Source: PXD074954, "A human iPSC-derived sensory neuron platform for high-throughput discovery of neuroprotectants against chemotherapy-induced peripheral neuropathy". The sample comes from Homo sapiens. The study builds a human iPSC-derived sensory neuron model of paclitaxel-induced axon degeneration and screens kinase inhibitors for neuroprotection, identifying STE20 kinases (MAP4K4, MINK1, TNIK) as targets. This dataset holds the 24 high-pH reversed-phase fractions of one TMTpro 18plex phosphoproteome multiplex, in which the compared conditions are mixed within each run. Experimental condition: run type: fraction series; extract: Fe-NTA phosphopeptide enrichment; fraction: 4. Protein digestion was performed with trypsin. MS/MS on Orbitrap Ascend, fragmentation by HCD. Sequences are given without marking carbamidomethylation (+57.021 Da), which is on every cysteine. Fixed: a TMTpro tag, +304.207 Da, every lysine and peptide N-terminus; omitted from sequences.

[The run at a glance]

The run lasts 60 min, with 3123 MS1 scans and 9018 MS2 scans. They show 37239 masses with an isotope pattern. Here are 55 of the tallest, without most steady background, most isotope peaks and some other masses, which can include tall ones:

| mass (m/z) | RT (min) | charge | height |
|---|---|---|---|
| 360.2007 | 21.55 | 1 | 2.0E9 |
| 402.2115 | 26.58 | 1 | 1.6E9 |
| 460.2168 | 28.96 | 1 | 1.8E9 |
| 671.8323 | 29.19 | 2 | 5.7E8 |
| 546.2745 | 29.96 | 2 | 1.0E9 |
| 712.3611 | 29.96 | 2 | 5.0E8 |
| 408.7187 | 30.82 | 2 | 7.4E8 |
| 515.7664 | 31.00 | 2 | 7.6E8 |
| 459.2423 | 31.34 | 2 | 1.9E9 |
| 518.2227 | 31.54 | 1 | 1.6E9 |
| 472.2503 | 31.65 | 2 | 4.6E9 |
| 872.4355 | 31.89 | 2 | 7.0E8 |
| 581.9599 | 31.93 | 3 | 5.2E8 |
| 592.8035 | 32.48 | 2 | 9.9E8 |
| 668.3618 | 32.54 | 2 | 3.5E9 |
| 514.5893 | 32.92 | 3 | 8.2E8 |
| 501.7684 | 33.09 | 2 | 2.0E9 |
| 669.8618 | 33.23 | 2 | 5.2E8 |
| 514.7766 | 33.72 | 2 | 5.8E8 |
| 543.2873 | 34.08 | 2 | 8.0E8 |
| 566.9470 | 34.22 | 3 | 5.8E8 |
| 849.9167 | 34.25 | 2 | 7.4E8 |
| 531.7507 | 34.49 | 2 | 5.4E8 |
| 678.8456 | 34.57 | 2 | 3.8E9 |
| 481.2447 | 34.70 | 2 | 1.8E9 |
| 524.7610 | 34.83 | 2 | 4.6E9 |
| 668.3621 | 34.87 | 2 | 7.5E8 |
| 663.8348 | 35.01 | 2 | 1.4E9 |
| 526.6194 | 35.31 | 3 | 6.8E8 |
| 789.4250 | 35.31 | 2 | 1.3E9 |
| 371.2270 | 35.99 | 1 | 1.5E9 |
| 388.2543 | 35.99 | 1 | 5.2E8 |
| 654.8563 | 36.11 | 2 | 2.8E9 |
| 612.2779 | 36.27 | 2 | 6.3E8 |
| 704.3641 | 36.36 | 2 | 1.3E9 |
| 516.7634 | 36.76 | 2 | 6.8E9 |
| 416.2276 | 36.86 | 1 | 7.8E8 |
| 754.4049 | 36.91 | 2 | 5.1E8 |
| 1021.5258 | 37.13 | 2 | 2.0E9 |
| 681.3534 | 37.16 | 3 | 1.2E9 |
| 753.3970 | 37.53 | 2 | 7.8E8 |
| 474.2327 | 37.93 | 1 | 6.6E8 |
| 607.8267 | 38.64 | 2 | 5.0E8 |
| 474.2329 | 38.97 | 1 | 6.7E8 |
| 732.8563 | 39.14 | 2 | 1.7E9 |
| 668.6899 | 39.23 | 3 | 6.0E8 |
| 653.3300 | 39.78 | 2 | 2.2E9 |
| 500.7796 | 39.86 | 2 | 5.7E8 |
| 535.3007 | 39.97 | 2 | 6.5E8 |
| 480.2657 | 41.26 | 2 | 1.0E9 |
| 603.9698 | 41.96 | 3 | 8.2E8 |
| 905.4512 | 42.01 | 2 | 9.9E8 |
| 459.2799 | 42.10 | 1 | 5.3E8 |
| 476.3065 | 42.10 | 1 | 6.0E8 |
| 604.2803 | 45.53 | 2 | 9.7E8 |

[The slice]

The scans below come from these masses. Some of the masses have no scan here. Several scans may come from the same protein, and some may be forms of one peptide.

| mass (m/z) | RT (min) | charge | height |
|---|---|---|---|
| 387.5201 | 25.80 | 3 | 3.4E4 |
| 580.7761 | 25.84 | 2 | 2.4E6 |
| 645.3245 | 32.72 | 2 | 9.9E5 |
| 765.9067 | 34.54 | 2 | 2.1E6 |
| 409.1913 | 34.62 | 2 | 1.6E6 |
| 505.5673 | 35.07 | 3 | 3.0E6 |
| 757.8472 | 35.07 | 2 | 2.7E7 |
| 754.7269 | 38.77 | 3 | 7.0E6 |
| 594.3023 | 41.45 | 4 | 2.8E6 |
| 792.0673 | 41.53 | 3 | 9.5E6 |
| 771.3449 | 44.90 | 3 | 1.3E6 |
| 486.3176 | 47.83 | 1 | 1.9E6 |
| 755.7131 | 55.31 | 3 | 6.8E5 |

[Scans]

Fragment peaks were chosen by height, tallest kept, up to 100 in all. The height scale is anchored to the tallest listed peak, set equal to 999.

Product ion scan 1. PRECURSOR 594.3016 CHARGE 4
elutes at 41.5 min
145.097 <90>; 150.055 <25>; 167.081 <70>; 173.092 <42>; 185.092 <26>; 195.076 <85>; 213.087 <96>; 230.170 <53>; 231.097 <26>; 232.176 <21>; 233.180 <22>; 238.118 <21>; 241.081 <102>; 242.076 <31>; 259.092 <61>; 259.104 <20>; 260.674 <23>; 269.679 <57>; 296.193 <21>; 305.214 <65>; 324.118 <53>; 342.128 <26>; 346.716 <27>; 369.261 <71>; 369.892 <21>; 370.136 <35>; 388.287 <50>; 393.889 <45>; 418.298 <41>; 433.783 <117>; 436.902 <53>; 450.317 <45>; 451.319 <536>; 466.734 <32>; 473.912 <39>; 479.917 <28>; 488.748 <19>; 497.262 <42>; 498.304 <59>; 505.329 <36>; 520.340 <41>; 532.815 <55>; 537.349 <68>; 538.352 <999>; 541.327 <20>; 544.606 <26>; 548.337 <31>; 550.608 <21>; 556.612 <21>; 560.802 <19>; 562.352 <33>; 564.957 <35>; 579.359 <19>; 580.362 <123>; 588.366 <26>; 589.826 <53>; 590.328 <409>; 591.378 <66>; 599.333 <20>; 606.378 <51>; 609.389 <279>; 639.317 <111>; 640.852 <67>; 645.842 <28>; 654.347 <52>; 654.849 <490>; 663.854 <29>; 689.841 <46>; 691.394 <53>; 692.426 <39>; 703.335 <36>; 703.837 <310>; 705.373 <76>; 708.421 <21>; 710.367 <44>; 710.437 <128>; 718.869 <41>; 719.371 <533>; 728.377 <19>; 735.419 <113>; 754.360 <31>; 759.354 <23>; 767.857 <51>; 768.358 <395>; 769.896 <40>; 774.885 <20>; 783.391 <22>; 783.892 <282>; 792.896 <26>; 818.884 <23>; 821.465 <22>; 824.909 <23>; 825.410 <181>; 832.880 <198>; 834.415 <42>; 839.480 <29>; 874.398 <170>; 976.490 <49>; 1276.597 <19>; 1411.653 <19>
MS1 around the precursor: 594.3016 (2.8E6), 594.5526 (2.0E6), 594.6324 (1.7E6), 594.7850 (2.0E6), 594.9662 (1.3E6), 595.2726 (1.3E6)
Match: KEES[+79.9663]DEEETASK
Posterior probability: 99%
What each peak is:
| m/z | ion |
|---|---|
| 451.319 | y1 |
| 538.352 | y2 |
| 269.679 | y2²⁺ |
| 609.389 | y3 |
| 710.437 | y4 |
| 839.480 | y5 |
| 369.261 | b1²⁺ |
| 433.783 | b2²⁺ |
| 498.304 | b3²⁺ |
| 639.317 | b5²⁺ |
| 703.837 | b6²⁺ |
| 768.358 | b7²⁺ |
| 832.880 | b8²⁺ |
| 520.340 | y2-H2O |
| 260.674 | y2-H2O²⁺ |
| 591.378 | y3-H2O |
| 296.193 | y3-H2O²⁺ |
| 692.426 | y4-H2O |
| 346.716 | y4-H2O²⁺ |
| 821.465 | y5-H2O |
| 532.815 | b4-H3PO4²⁺ |
| 590.328 | b5-H3PO4²⁺ |
| 654.849 | b6-H3PO4²⁺ |
| 719.371 | b7-H3PO4²⁺ |
| 759.354 | b7-H2O²⁺ |
| 783.892 | b8-H3PO4²⁺ |
| 834.415 | b9-H3PO4²⁺ |
| 874.398 | b9-H2O²⁺ |
| 145.097 | int(TA-CO) |
| 173.092 | int(TA) |
| 213.087 | int(ET-H2O) |
| 231.097 | int(ET) |
| 241.081 | int(EE-H2O) |
| 259.092 | int(EE) |
| 305.214 | cleaved tag |

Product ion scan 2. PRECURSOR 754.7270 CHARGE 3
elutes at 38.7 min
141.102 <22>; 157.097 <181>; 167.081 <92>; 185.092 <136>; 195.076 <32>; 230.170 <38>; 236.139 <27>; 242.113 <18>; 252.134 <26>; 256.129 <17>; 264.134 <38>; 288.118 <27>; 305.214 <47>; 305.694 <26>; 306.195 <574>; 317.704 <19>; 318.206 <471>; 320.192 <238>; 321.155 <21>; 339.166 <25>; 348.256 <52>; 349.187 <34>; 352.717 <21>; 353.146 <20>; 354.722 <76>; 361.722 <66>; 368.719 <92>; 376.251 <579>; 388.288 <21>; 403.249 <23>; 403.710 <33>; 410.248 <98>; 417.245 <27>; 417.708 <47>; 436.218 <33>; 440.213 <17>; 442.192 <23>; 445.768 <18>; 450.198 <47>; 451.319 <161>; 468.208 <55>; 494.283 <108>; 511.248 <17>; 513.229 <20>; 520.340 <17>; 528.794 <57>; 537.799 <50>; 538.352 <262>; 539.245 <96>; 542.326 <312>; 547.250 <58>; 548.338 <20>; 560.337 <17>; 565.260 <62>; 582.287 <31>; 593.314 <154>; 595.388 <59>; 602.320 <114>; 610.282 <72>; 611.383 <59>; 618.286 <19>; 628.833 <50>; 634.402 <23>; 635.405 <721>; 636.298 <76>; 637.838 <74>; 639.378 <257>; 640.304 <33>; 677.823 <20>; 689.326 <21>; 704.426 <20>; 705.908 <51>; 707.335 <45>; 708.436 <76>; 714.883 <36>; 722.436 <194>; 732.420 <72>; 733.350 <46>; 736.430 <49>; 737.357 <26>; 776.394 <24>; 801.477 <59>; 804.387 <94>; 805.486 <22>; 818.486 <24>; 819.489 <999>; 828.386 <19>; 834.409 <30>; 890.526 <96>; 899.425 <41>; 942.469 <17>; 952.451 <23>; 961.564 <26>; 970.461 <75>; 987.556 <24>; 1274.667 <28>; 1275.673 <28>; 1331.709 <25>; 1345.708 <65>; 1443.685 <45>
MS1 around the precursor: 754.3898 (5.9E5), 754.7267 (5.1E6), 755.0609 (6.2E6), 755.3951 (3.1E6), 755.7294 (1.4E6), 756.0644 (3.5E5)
Match: APS[+79.9663]PPPPGSEAAPSPSK
Posterior probability: 99%
What each peak is:
| m/z | ion |
|---|---|
| 451.319 | y1 |
| 538.352 | y2 |
| 635.405 | y3 |
| 318.206 | y3²⁺ |
| 722.436 | y4 |
| 361.722 | y4²⁺ |
| 819.489 | y5 |
| 410.248 | y5²⁺ |
| 890.526 | y6 |
| 445.768 | y6²⁺ |
| 961.564 | y7 |
| 1331.709 | y11 |
| 714.883 | y12²⁺ |
| 376.251 | b1 |
| 640.304 | b3 |
| 737.357 | b4 |
| 834.409 | b5 |
| 1443.685 | b12 |
| 520.340 | y2-H2O |
| 704.426 | y4-H2O |
| 352.717 | y4-H2O²⁺ |
| 801.477 | y5-H2O |
| 542.326 | b3-H3PO4 |
| 639.378 | b4-H3PO4 |
| 736.430 | b5-H3PO4 |
| 987.556 | b8-H3PO4 |
| 1274.667 | b11-H3PO4 |
| 1345.708 | b12-H3PO4 |
| 348.256 | a1 |
| 157.097 | int(PS-CO) |
| 167.081 | int(PS-H2O) |
| 185.092 | int(PS) |
| 242.113 | int(PGS) |
| 252.134 | int(PPG) |
| 256.129 | int(APS) |
| 288.118 | int(SEA) |
| 339.166 | int(PPGS) |
| 349.187 | int(PPPG) |
| 436.218 | int(PPPGS) |
| 442.192 | int(PGSEA) |
| 468.208 | int(PPGSE) |
| 513.229 | int(PGSEAA) |
| 539.245 | int(PPGSEA) |
| 565.260 | int(PPPGSE) |
| 305.214 | cleaved tag |
| 1275.673 | b11-H3PO4+i |

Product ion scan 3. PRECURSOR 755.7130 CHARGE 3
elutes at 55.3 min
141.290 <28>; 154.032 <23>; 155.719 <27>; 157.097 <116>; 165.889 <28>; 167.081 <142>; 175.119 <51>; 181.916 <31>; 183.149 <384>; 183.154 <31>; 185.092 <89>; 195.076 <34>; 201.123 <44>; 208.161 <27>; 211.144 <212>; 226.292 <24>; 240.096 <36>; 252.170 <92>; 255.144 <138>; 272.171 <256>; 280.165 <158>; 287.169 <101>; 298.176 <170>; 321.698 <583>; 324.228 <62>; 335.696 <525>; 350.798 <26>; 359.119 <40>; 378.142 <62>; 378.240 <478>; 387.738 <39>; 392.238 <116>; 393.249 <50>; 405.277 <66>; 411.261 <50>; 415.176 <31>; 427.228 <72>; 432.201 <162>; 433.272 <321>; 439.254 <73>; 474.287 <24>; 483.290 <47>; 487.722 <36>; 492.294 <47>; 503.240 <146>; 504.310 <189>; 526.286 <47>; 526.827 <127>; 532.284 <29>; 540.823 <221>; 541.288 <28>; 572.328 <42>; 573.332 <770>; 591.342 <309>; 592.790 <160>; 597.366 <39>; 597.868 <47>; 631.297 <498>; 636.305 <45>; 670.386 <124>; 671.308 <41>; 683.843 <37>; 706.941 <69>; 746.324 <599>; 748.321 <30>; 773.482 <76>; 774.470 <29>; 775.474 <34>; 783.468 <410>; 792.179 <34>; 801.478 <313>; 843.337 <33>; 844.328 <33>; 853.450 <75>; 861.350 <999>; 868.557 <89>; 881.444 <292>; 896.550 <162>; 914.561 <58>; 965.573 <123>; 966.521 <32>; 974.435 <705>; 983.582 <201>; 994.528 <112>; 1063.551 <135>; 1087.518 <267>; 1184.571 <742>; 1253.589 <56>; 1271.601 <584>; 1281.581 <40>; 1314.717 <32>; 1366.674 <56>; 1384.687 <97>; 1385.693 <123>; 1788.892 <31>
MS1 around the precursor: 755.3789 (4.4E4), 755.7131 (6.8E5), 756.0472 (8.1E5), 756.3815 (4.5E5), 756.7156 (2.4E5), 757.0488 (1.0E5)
Match: QASPLIS[+79.9663]PLLN[+0.9840]DQACPR
Posterior probability: 90%
What each peak is:
| m/z | ion |
|---|---|
| 175.119 | y1 |
| 272.171 | y2 |
| 432.201 | y3 |
| 503.240 | y4 |
| 631.297 | y5 |
| 746.324 | y6 |
| 861.350 | y7 |
| 974.435 | y8 |
| 487.722 | y8²⁺ |
| 1087.518 | y9 |
| 1184.571 | y10 |
| 592.790 | y10²⁺ |
| 433.272 | b1 |
| 504.310 | b2 |
| 591.342 | b3 |
| 801.478 | b5 |
| 914.561 | b6 |
| 255.144 | y2-NH3 |
| 415.176 | y3-NH3 |
| 843.337 | y7-H2O |
| 844.328 | y7-NH3 |
| 1253.589 | y11-H3PO4 |
| 1366.674 | y12-H3PO4 |
| 683.843 | y12-H3PO4²⁺ |
| 573.332 | b3-H2O |
| 670.386 | b4-H2O |
| 783.468 | b5-H2O |
| 896.550 | b6-H2O |
| 983.582 | b7-H3PO4 |
| 1063.551 | b7-H2O |
| 405.277 | a1 |
| 773.482 | a5 |
| 157.097 | int(SP-CO) |
| 167.081 | int(SP-H2O) |
| 183.149 | int(PL-CO) |
| 185.092 | int(SP) |
| 211.144 | int(PL) |
| 280.165 | int(SPL-H2O) |
| 298.176 | int(SPL) |
| 324.228 | int(PLI) |
| 359.119 | int(N[+0.9840]DQ) |
| 378.142 | int(IS[+79.9663]P) |
| 411.261 | int(SPLI) |
| 439.254 | int(PLLN[+0.9840]) |

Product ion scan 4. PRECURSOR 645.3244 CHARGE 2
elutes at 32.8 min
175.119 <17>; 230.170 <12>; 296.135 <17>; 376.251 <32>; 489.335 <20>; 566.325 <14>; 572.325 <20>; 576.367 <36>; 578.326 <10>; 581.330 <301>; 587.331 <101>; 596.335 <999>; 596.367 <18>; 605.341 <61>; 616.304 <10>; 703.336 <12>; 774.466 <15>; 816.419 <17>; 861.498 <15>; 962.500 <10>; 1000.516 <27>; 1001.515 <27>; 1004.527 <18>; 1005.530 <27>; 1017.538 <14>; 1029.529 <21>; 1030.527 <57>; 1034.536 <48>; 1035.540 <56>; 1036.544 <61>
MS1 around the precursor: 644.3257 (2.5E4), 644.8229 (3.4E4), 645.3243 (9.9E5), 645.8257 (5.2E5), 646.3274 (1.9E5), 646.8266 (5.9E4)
Match: AISPTSSS[+79.9663]R
Posterior probability: 55%
Not ruled out: AISPTSS[+79.9663]SR, 40%
What each peak is, assuming the first:
| m/z | ion |
|---|---|
| 175.119 | y1 |
| 376.251 | b1 |
| 489.335 | b2 |
| 576.367 | b3 |
| 774.466 | b5 |
| 861.498 | b6 |
| 616.304 | y6-H3PO4 |
| 703.336 | y7-H3PO4 |
| 816.419 | y8-H3PO4 |
| 596.335 | prec-H3PO4²⁺ |

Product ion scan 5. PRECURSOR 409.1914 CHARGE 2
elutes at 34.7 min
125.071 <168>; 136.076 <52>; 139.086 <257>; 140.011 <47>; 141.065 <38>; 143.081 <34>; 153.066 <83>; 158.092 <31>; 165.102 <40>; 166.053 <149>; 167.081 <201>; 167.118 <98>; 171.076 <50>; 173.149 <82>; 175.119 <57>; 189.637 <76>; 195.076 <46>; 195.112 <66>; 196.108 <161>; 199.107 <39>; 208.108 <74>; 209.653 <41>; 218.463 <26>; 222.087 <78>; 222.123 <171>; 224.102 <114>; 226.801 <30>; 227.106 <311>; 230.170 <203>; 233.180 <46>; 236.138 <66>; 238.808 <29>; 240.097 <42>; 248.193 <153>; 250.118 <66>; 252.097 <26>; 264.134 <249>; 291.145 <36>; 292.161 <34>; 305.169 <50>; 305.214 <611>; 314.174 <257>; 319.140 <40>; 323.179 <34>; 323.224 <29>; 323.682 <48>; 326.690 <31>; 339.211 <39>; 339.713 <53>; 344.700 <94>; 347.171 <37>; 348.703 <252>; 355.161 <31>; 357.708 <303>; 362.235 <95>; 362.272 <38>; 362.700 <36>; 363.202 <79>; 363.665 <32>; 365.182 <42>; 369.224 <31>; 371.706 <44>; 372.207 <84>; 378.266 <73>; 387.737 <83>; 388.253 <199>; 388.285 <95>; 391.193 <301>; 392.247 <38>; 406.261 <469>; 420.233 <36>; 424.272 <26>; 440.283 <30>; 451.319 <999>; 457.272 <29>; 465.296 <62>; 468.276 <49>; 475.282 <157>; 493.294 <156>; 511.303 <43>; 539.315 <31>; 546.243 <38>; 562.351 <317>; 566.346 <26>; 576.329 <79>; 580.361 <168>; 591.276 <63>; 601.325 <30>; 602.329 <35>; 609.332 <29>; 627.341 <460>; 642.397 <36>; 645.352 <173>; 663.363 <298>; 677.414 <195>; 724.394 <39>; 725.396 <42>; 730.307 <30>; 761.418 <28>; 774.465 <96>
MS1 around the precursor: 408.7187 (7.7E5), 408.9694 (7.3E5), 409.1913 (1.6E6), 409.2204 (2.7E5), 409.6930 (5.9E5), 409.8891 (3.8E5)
Match: no confident match

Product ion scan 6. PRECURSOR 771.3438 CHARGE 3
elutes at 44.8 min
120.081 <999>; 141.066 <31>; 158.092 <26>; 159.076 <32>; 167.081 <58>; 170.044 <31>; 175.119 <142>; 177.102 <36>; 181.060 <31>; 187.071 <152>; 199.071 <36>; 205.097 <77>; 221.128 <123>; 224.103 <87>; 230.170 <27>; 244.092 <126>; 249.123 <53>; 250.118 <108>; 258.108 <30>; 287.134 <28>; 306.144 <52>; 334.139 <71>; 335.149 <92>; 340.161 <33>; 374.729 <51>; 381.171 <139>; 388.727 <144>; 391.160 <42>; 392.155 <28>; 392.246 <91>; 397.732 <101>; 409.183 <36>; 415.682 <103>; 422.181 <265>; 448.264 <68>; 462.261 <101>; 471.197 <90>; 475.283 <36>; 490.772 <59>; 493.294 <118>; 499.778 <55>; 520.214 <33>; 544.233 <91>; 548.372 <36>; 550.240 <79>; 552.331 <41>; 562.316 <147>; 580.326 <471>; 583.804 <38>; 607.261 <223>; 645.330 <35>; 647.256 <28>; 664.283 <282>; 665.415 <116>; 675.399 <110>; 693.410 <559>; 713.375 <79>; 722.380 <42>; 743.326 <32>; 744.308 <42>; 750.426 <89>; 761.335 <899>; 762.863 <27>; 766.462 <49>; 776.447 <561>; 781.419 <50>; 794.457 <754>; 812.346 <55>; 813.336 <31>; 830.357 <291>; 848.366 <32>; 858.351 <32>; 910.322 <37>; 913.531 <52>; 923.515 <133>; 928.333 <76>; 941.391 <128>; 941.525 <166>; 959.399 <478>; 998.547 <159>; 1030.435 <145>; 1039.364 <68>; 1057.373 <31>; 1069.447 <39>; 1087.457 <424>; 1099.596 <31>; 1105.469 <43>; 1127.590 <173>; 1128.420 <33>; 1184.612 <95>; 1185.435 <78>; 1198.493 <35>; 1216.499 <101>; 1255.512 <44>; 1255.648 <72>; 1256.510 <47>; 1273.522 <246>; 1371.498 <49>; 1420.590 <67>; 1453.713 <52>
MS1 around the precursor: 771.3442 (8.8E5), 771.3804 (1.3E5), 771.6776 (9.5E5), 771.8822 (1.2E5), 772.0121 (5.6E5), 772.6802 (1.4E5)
Match: STSLTFGEGAES[+79.9663]PGGQSCR
Posterior probability: 99%
What each peak is:
| m/z | ion |
|---|---|
| 175.119 | y1 |
| 335.149 | y2 |
| 422.181 | y3 |
| 550.240 | y4 |
| 607.261 | y5 |
| 664.283 | y6 |
| 761.335 | y7 |
| 381.171 | y7²⁺ |
| 928.333 | y8 |
| 1057.373 | y9 |
| 1128.420 | y10 |
| 1185.435 | y11 |
| 1371.498 | y13 |
| 392.246 | b1 |
| 493.294 | b2 |
| 580.326 | b3 |
| 693.410 | b4 |
| 794.457 | b5 |
| 941.525 | b6 |
| 998.547 | b7 |
| 1127.590 | b8 |
| 1184.612 | b9 |
| 1255.648 | b10 |
| 158.092 | y1-NH3 |
| 647.256 | y6-NH3 |
| 743.326 | y7-H2O |
| 744.308 | y7-NH3 |
| 830.357 | y8-H3PO4 |
| 910.322 | y8-H2O |
| 415.682 | y8-H3PO4²⁺ |
| 959.399 | y9-H3PO4 |
| 1039.364 | y9-H2O |
| 1030.435 | y10-H3PO4 |
| 1087.457 | y11-H3PO4 |
| 544.233 | y11-H3PO4²⁺ |
| 1216.499 | y12-H3PO4 |
| 1273.522 | y13-H3PO4 |
| 1420.590 | y14-H3PO4 |
| 475.283 | b2-H2O |
| 562.316 | b3-H2O |
| 675.399 | b4-H2O |
| 776.447 | b5-H2O |
| 923.515 | b6-H2O |
| 1453.713 | b12-H3PO4 |
| 552.331 | a3 |
| 665.415 | a4 |
| 766.462 | a5 |
| 913.531 | a6 |
| 1099.596 | a8 |
| 159.076 | int(GE-CO) |
| 177.102 | int(FG-CO) |
| 187.071 | int(GE) |
| 205.097 | int(FG) |
| 221.128 | int(TF-CO) |
| 244.092 | int(GEG) |
| 249.123 | int(TF) |
| 258.108 | int(EGA) |
| 306.144 | int(TFG) |
| 334.139 | int(FGE) |
| 340.161 | int(PGGQ) |
| 391.160 | int(FGEG) |
| 120.081 | imm F |

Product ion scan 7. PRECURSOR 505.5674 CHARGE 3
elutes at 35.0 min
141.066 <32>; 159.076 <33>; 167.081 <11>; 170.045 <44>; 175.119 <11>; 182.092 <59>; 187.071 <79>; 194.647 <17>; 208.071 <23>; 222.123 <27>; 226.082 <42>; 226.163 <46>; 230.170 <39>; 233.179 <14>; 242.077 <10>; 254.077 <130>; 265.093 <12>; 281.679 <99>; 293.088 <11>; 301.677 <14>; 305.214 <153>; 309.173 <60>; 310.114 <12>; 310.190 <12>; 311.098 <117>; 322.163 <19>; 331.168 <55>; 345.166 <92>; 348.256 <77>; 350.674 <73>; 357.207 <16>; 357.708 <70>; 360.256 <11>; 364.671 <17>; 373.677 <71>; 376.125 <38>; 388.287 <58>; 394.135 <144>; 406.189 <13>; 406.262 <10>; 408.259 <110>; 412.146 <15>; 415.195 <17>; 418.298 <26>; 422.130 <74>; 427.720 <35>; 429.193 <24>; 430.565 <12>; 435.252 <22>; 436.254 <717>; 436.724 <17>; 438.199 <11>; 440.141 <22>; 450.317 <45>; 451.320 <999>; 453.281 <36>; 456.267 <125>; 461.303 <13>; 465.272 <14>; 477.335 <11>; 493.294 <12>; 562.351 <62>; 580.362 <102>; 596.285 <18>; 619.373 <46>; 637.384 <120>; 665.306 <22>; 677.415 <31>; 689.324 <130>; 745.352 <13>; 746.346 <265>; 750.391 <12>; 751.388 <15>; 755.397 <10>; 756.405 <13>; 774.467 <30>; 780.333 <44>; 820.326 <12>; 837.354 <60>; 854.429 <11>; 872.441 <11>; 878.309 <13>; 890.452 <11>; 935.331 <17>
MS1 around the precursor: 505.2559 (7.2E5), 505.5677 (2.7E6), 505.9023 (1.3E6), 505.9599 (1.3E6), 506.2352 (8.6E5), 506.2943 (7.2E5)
Match: MCS[+79.9663]DGEK
Posterior probability: 99%
What each peak is:
| m/z | ion |
|---|---|
| 451.320 | y1 |
| 226.163 | y1²⁺ |
| 580.362 | y2 |
| 637.384 | y3 |
| 436.254 | b1 |
| 596.285 | b2 |
| 878.309 | b4 |
| 935.331 | b5 |
| 562.351 | y2-H2O |
| 281.679 | y2-H2O²⁺ |
| 619.373 | y3-H2O |
| 310.190 | y3-H2O²⁺ |
| 665.306 | b3-H3PO4 |
| 780.333 | b4-H3PO4 |
| 837.354 | b5-H3PO4 |
| 408.259 | a1 |
| 159.076 | int(GE-CO) |
| 187.071 | int(GE) |
| 305.214 | cleaved tag |

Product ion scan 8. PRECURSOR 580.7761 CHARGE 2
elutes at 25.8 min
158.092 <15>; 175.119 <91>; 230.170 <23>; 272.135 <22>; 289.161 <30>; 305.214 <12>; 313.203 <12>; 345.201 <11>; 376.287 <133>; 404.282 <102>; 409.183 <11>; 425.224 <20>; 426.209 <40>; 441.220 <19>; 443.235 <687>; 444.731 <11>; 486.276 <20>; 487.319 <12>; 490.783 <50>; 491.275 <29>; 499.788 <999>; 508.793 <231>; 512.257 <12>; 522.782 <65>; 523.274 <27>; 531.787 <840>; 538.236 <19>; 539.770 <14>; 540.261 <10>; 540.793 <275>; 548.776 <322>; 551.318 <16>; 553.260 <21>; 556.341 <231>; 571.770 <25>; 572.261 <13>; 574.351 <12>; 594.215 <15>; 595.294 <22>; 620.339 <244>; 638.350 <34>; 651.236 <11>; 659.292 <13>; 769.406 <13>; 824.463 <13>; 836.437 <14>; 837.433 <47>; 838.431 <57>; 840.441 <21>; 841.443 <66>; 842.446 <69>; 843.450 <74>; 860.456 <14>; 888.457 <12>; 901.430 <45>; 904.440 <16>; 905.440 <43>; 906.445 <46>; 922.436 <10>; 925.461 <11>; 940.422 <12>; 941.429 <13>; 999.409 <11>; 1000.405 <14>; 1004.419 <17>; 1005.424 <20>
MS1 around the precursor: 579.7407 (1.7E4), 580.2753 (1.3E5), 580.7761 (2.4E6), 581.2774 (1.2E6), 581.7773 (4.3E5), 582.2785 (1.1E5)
Match: VM[+15.9949]S[+79.9663]PGNR
Posterior probability: 99%
What each peak is:
| m/z | ion |
|---|---|
| 175.119 | y1 |
| 289.161 | y2 |
| 443.235 | y4 |
| 404.282 | b1 |
| 551.318 | b2 |
| 158.092 | y1-NH3 |
| 272.135 | y2-NH3 |
| 425.224 | y4-H2O |
| 426.209 | y4-NH3 |
| 512.257 | y5-H3PO4 |
| 659.292 | y6-H3PO4 |
| 487.319 | b2-CH4SO |
| 620.339 | b3-H3PO4 |
| 888.457 | b6-H3PO4 |
| 922.436 | b6-CH4SO |
| 376.287 | a1 |
| 531.787 | prec-H3PO4²⁺ |
| 548.776 | prec-CH4SO²⁺ |
| 571.770 | prec-H2O²⁺ |
| 572.261 | prec-NH3²⁺ |
| 305.214 | cleaved tag |

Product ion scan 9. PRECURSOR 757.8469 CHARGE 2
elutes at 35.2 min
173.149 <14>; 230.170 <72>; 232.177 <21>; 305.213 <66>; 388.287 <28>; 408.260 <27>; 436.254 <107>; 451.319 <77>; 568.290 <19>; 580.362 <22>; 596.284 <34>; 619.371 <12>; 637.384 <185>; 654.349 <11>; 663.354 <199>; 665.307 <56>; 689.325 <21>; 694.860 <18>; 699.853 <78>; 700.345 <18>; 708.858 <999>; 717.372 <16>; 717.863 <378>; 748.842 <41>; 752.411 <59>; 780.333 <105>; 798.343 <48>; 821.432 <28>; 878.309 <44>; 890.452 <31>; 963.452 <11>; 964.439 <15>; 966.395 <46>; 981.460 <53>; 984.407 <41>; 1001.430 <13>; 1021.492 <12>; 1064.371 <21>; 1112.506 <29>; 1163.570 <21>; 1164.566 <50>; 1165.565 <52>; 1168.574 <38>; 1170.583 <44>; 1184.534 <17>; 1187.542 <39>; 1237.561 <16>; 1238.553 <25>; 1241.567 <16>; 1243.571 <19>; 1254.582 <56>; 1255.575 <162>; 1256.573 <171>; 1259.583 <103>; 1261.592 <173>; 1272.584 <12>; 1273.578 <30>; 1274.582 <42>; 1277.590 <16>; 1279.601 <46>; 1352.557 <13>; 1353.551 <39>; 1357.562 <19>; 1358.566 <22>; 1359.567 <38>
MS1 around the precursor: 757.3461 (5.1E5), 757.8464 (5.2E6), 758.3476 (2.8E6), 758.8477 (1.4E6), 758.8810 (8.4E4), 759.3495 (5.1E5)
The same neutral mass as scan 7, in a different charge state and at about the same time. The peaks in common include that scan's b1, b2, b4, y1, y2 and y3.
Match: MCS[+79.9663]DGEK
Posterior probability: 99%
What each peak is:
| m/z | ion |
|---|---|
| 451.319 | y1 |
| 580.362 | y2 |
| 637.384 | y3 |
| 752.411 | y4 |
| 436.254 | b1 |
| 596.284 | b2 |
| 878.309 | b4 |
| 1064.371 | b6 |
| 619.371 | y3-H2O |
| 821.432 | y5-H3PO4 |
| 981.460 | y6-H3PO4 |
| 665.307 | b3-H3PO4 |
| 780.333 | b4-H3PO4 |
| 966.395 | b6-H3PO4 |
| 408.260 | a1 |
| 568.290 | a2 |
| 708.858 | prec-H3PO4²⁺ |
| 748.842 | prec-H2O²⁺ |
| 305.213 | cleaved tag |

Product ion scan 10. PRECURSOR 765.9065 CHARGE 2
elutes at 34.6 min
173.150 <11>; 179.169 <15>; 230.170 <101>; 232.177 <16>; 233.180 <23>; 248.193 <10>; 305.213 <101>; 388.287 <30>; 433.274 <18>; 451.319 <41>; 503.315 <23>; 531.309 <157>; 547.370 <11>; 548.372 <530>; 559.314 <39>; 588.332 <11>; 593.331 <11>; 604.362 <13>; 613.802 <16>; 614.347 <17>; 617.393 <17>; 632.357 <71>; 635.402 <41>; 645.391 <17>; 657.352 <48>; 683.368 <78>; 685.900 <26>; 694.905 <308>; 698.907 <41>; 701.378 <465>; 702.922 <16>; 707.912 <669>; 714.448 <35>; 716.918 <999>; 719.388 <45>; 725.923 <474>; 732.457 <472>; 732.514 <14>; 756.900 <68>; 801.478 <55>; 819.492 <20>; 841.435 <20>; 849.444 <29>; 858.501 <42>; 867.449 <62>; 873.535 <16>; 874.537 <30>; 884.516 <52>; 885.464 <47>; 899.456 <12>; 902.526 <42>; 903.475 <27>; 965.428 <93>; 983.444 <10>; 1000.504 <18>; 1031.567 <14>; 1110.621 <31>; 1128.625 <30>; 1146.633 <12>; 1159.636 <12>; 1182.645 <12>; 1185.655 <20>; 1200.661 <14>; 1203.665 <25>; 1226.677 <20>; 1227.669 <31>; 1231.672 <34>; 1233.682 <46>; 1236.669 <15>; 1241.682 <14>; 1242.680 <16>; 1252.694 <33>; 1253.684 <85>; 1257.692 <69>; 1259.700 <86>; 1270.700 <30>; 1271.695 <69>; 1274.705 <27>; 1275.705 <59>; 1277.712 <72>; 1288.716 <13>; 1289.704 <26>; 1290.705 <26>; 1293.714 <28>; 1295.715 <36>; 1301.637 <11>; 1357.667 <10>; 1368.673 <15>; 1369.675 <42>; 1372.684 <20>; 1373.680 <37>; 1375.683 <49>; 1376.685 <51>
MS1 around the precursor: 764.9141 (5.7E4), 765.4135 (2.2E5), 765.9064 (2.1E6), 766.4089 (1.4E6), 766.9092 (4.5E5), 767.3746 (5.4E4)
Match: ADLDS[+79.9663]PPK
Posterior probability: 90%
What each peak is:
| m/z | ion |
|---|---|
| 451.319 | y1 |
| 548.372 | y2 |
| 604.362 | b3 |
| 719.388 | b4 |
| 983.444 | b6 |
| 714.448 | y4-H3PO4 |
| 701.378 | b4-H2O |
| 885.464 | b6-H3PO4 |
| 965.428 | b6-H2O |
| 716.918 | prec-H3PO4²⁺ |
| 756.900 | prec-H2O²⁺ |
| 305.213 | cleaved tag |

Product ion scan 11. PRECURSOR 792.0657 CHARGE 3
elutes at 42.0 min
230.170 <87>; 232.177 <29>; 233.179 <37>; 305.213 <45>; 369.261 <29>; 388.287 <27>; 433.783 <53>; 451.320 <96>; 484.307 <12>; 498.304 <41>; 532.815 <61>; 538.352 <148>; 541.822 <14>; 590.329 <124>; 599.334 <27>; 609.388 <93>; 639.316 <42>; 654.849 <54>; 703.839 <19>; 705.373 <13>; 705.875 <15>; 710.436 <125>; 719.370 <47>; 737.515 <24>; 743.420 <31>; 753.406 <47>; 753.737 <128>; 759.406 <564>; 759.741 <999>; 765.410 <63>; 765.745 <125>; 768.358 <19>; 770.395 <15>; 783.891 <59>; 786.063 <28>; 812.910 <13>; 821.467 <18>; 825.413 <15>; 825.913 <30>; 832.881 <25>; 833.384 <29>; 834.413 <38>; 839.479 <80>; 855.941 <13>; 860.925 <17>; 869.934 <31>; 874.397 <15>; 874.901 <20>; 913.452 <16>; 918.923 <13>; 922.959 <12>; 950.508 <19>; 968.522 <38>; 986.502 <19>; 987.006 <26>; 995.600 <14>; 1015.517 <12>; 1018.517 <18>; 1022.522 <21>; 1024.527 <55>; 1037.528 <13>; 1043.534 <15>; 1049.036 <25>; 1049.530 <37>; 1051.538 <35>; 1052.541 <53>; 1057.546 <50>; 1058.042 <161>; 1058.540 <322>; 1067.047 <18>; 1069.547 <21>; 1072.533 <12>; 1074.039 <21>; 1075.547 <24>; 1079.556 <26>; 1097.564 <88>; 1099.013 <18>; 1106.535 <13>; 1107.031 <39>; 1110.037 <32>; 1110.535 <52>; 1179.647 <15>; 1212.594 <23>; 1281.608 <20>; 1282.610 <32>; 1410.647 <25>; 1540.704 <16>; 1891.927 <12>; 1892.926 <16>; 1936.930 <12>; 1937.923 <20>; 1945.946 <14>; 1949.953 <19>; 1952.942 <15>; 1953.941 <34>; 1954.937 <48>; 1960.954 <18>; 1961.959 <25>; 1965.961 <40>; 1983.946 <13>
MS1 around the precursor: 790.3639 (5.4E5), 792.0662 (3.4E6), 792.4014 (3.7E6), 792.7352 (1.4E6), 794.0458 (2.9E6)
The same neutral mass as scan 1, in a different charge state. Shared peaks include that scan's b6²⁺, b7²⁺, b8²⁺, y1, y2, y3, y4 and y5.
Match: KEES[+79.9663]DEEETASK
Posterior probability: 99%
What each peak is:
| m/z | ion |
|---|---|
| 451.320 | y1 |
| 538.352 | y2 |
| 609.388 | y3 |
| 710.436 | y4 |
| 839.479 | y5 |
| 968.522 | y6 |
| 1097.564 | y7 |
| 1212.594 | y8 |
| 737.515 | b1 |
| 369.261 | b1²⁺ |
| 433.783 | b2²⁺ |
| 995.600 | b3 |
| 498.304 | b3²⁺ |
| 639.316 | b5²⁺ |
| 703.839 | b6²⁺ |
| 768.358 | b7²⁺ |
| 832.881 | b8²⁺ |
| 918.923 | b10²⁺ |
| 821.467 | y5-H2O |
| 950.508 | y6-H2O |
| 1079.556 | y7-H2O |
| 1281.608 | y9-H3PO4 |
| 1410.647 | y10-H3PO4 |
| 532.815 | b4-H3PO4²⁺ |
| 1179.647 | b5-H3PO4 |
| 590.329 | b5-H3PO4²⁺ |
| 654.849 | b6-H3PO4²⁺ |
| 719.370 | b7-H3PO4²⁺ |
| 783.891 | b8-H3PO4²⁺ |
| 834.413 | b9-H3PO4²⁺ |
| 874.397 | b9-H2O²⁺ |
| 869.934 | b10-H3PO4²⁺ |
| 913.452 | b11-H3PO4²⁺ |
| 759.406 | prec-H3PO4³⁺ |
| 786.063 | prec-H2O³⁺ |
| 305.213 | cleaved tag |
| 759.741 | prec-H3PO4³⁺+i |
| 833.384 | b8²⁺+i |
| 874.901 | b9-H2O²⁺+i |

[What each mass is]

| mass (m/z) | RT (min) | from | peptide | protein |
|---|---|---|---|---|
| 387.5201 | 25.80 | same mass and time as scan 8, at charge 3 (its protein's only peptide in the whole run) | VM[+15.9949]S[+79.9663]PGNR | ATN1 (rests on one peptide) |
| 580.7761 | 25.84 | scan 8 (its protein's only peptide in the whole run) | VM[+15.9949]S[+79.9663]PGNR | ATN1 (rests on one peptide) |
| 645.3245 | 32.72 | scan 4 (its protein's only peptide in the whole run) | AISPTSSS[+79.9663]R (site uncertain) | UNC13B (rests on one peptide) |
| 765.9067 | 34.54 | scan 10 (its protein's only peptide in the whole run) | ADLDS[+79.9663]PPK | COG4 (rests on one peptide) |
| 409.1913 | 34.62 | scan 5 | unknown | - |
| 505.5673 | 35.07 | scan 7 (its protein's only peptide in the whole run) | MCS[+79.9663]DGEK | XPC (rests on one peptide) |
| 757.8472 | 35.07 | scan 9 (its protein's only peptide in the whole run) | MCS[+79.9663]DGEK | XPC (rests on one peptide) |
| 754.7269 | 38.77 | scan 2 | APS[+79.9663]PPPPGSEAAPSPSK | SCARF2 |
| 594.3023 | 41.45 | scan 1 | KEES[+79.9663]DEEETASK | KIAA1671 |
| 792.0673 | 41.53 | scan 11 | KEES[+79.9663]DEEETASK | KIAA1671 |
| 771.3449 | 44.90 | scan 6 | STSLTFGEGAES[+79.9663]PGGQSCR | FARP1 |
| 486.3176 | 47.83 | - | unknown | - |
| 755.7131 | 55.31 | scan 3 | QASPLIS[+79.9663]PLLN[+0.9840]DQACPR | FARP1 |

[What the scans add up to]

- Scans 3 and 6: 2 peptides of FERM, ARHGEF and pleckstrin domain-containing protein 1 (FARP1, Q9Y4F1). These scans cover residues 392-410 and 508-524 of its 1045 residues.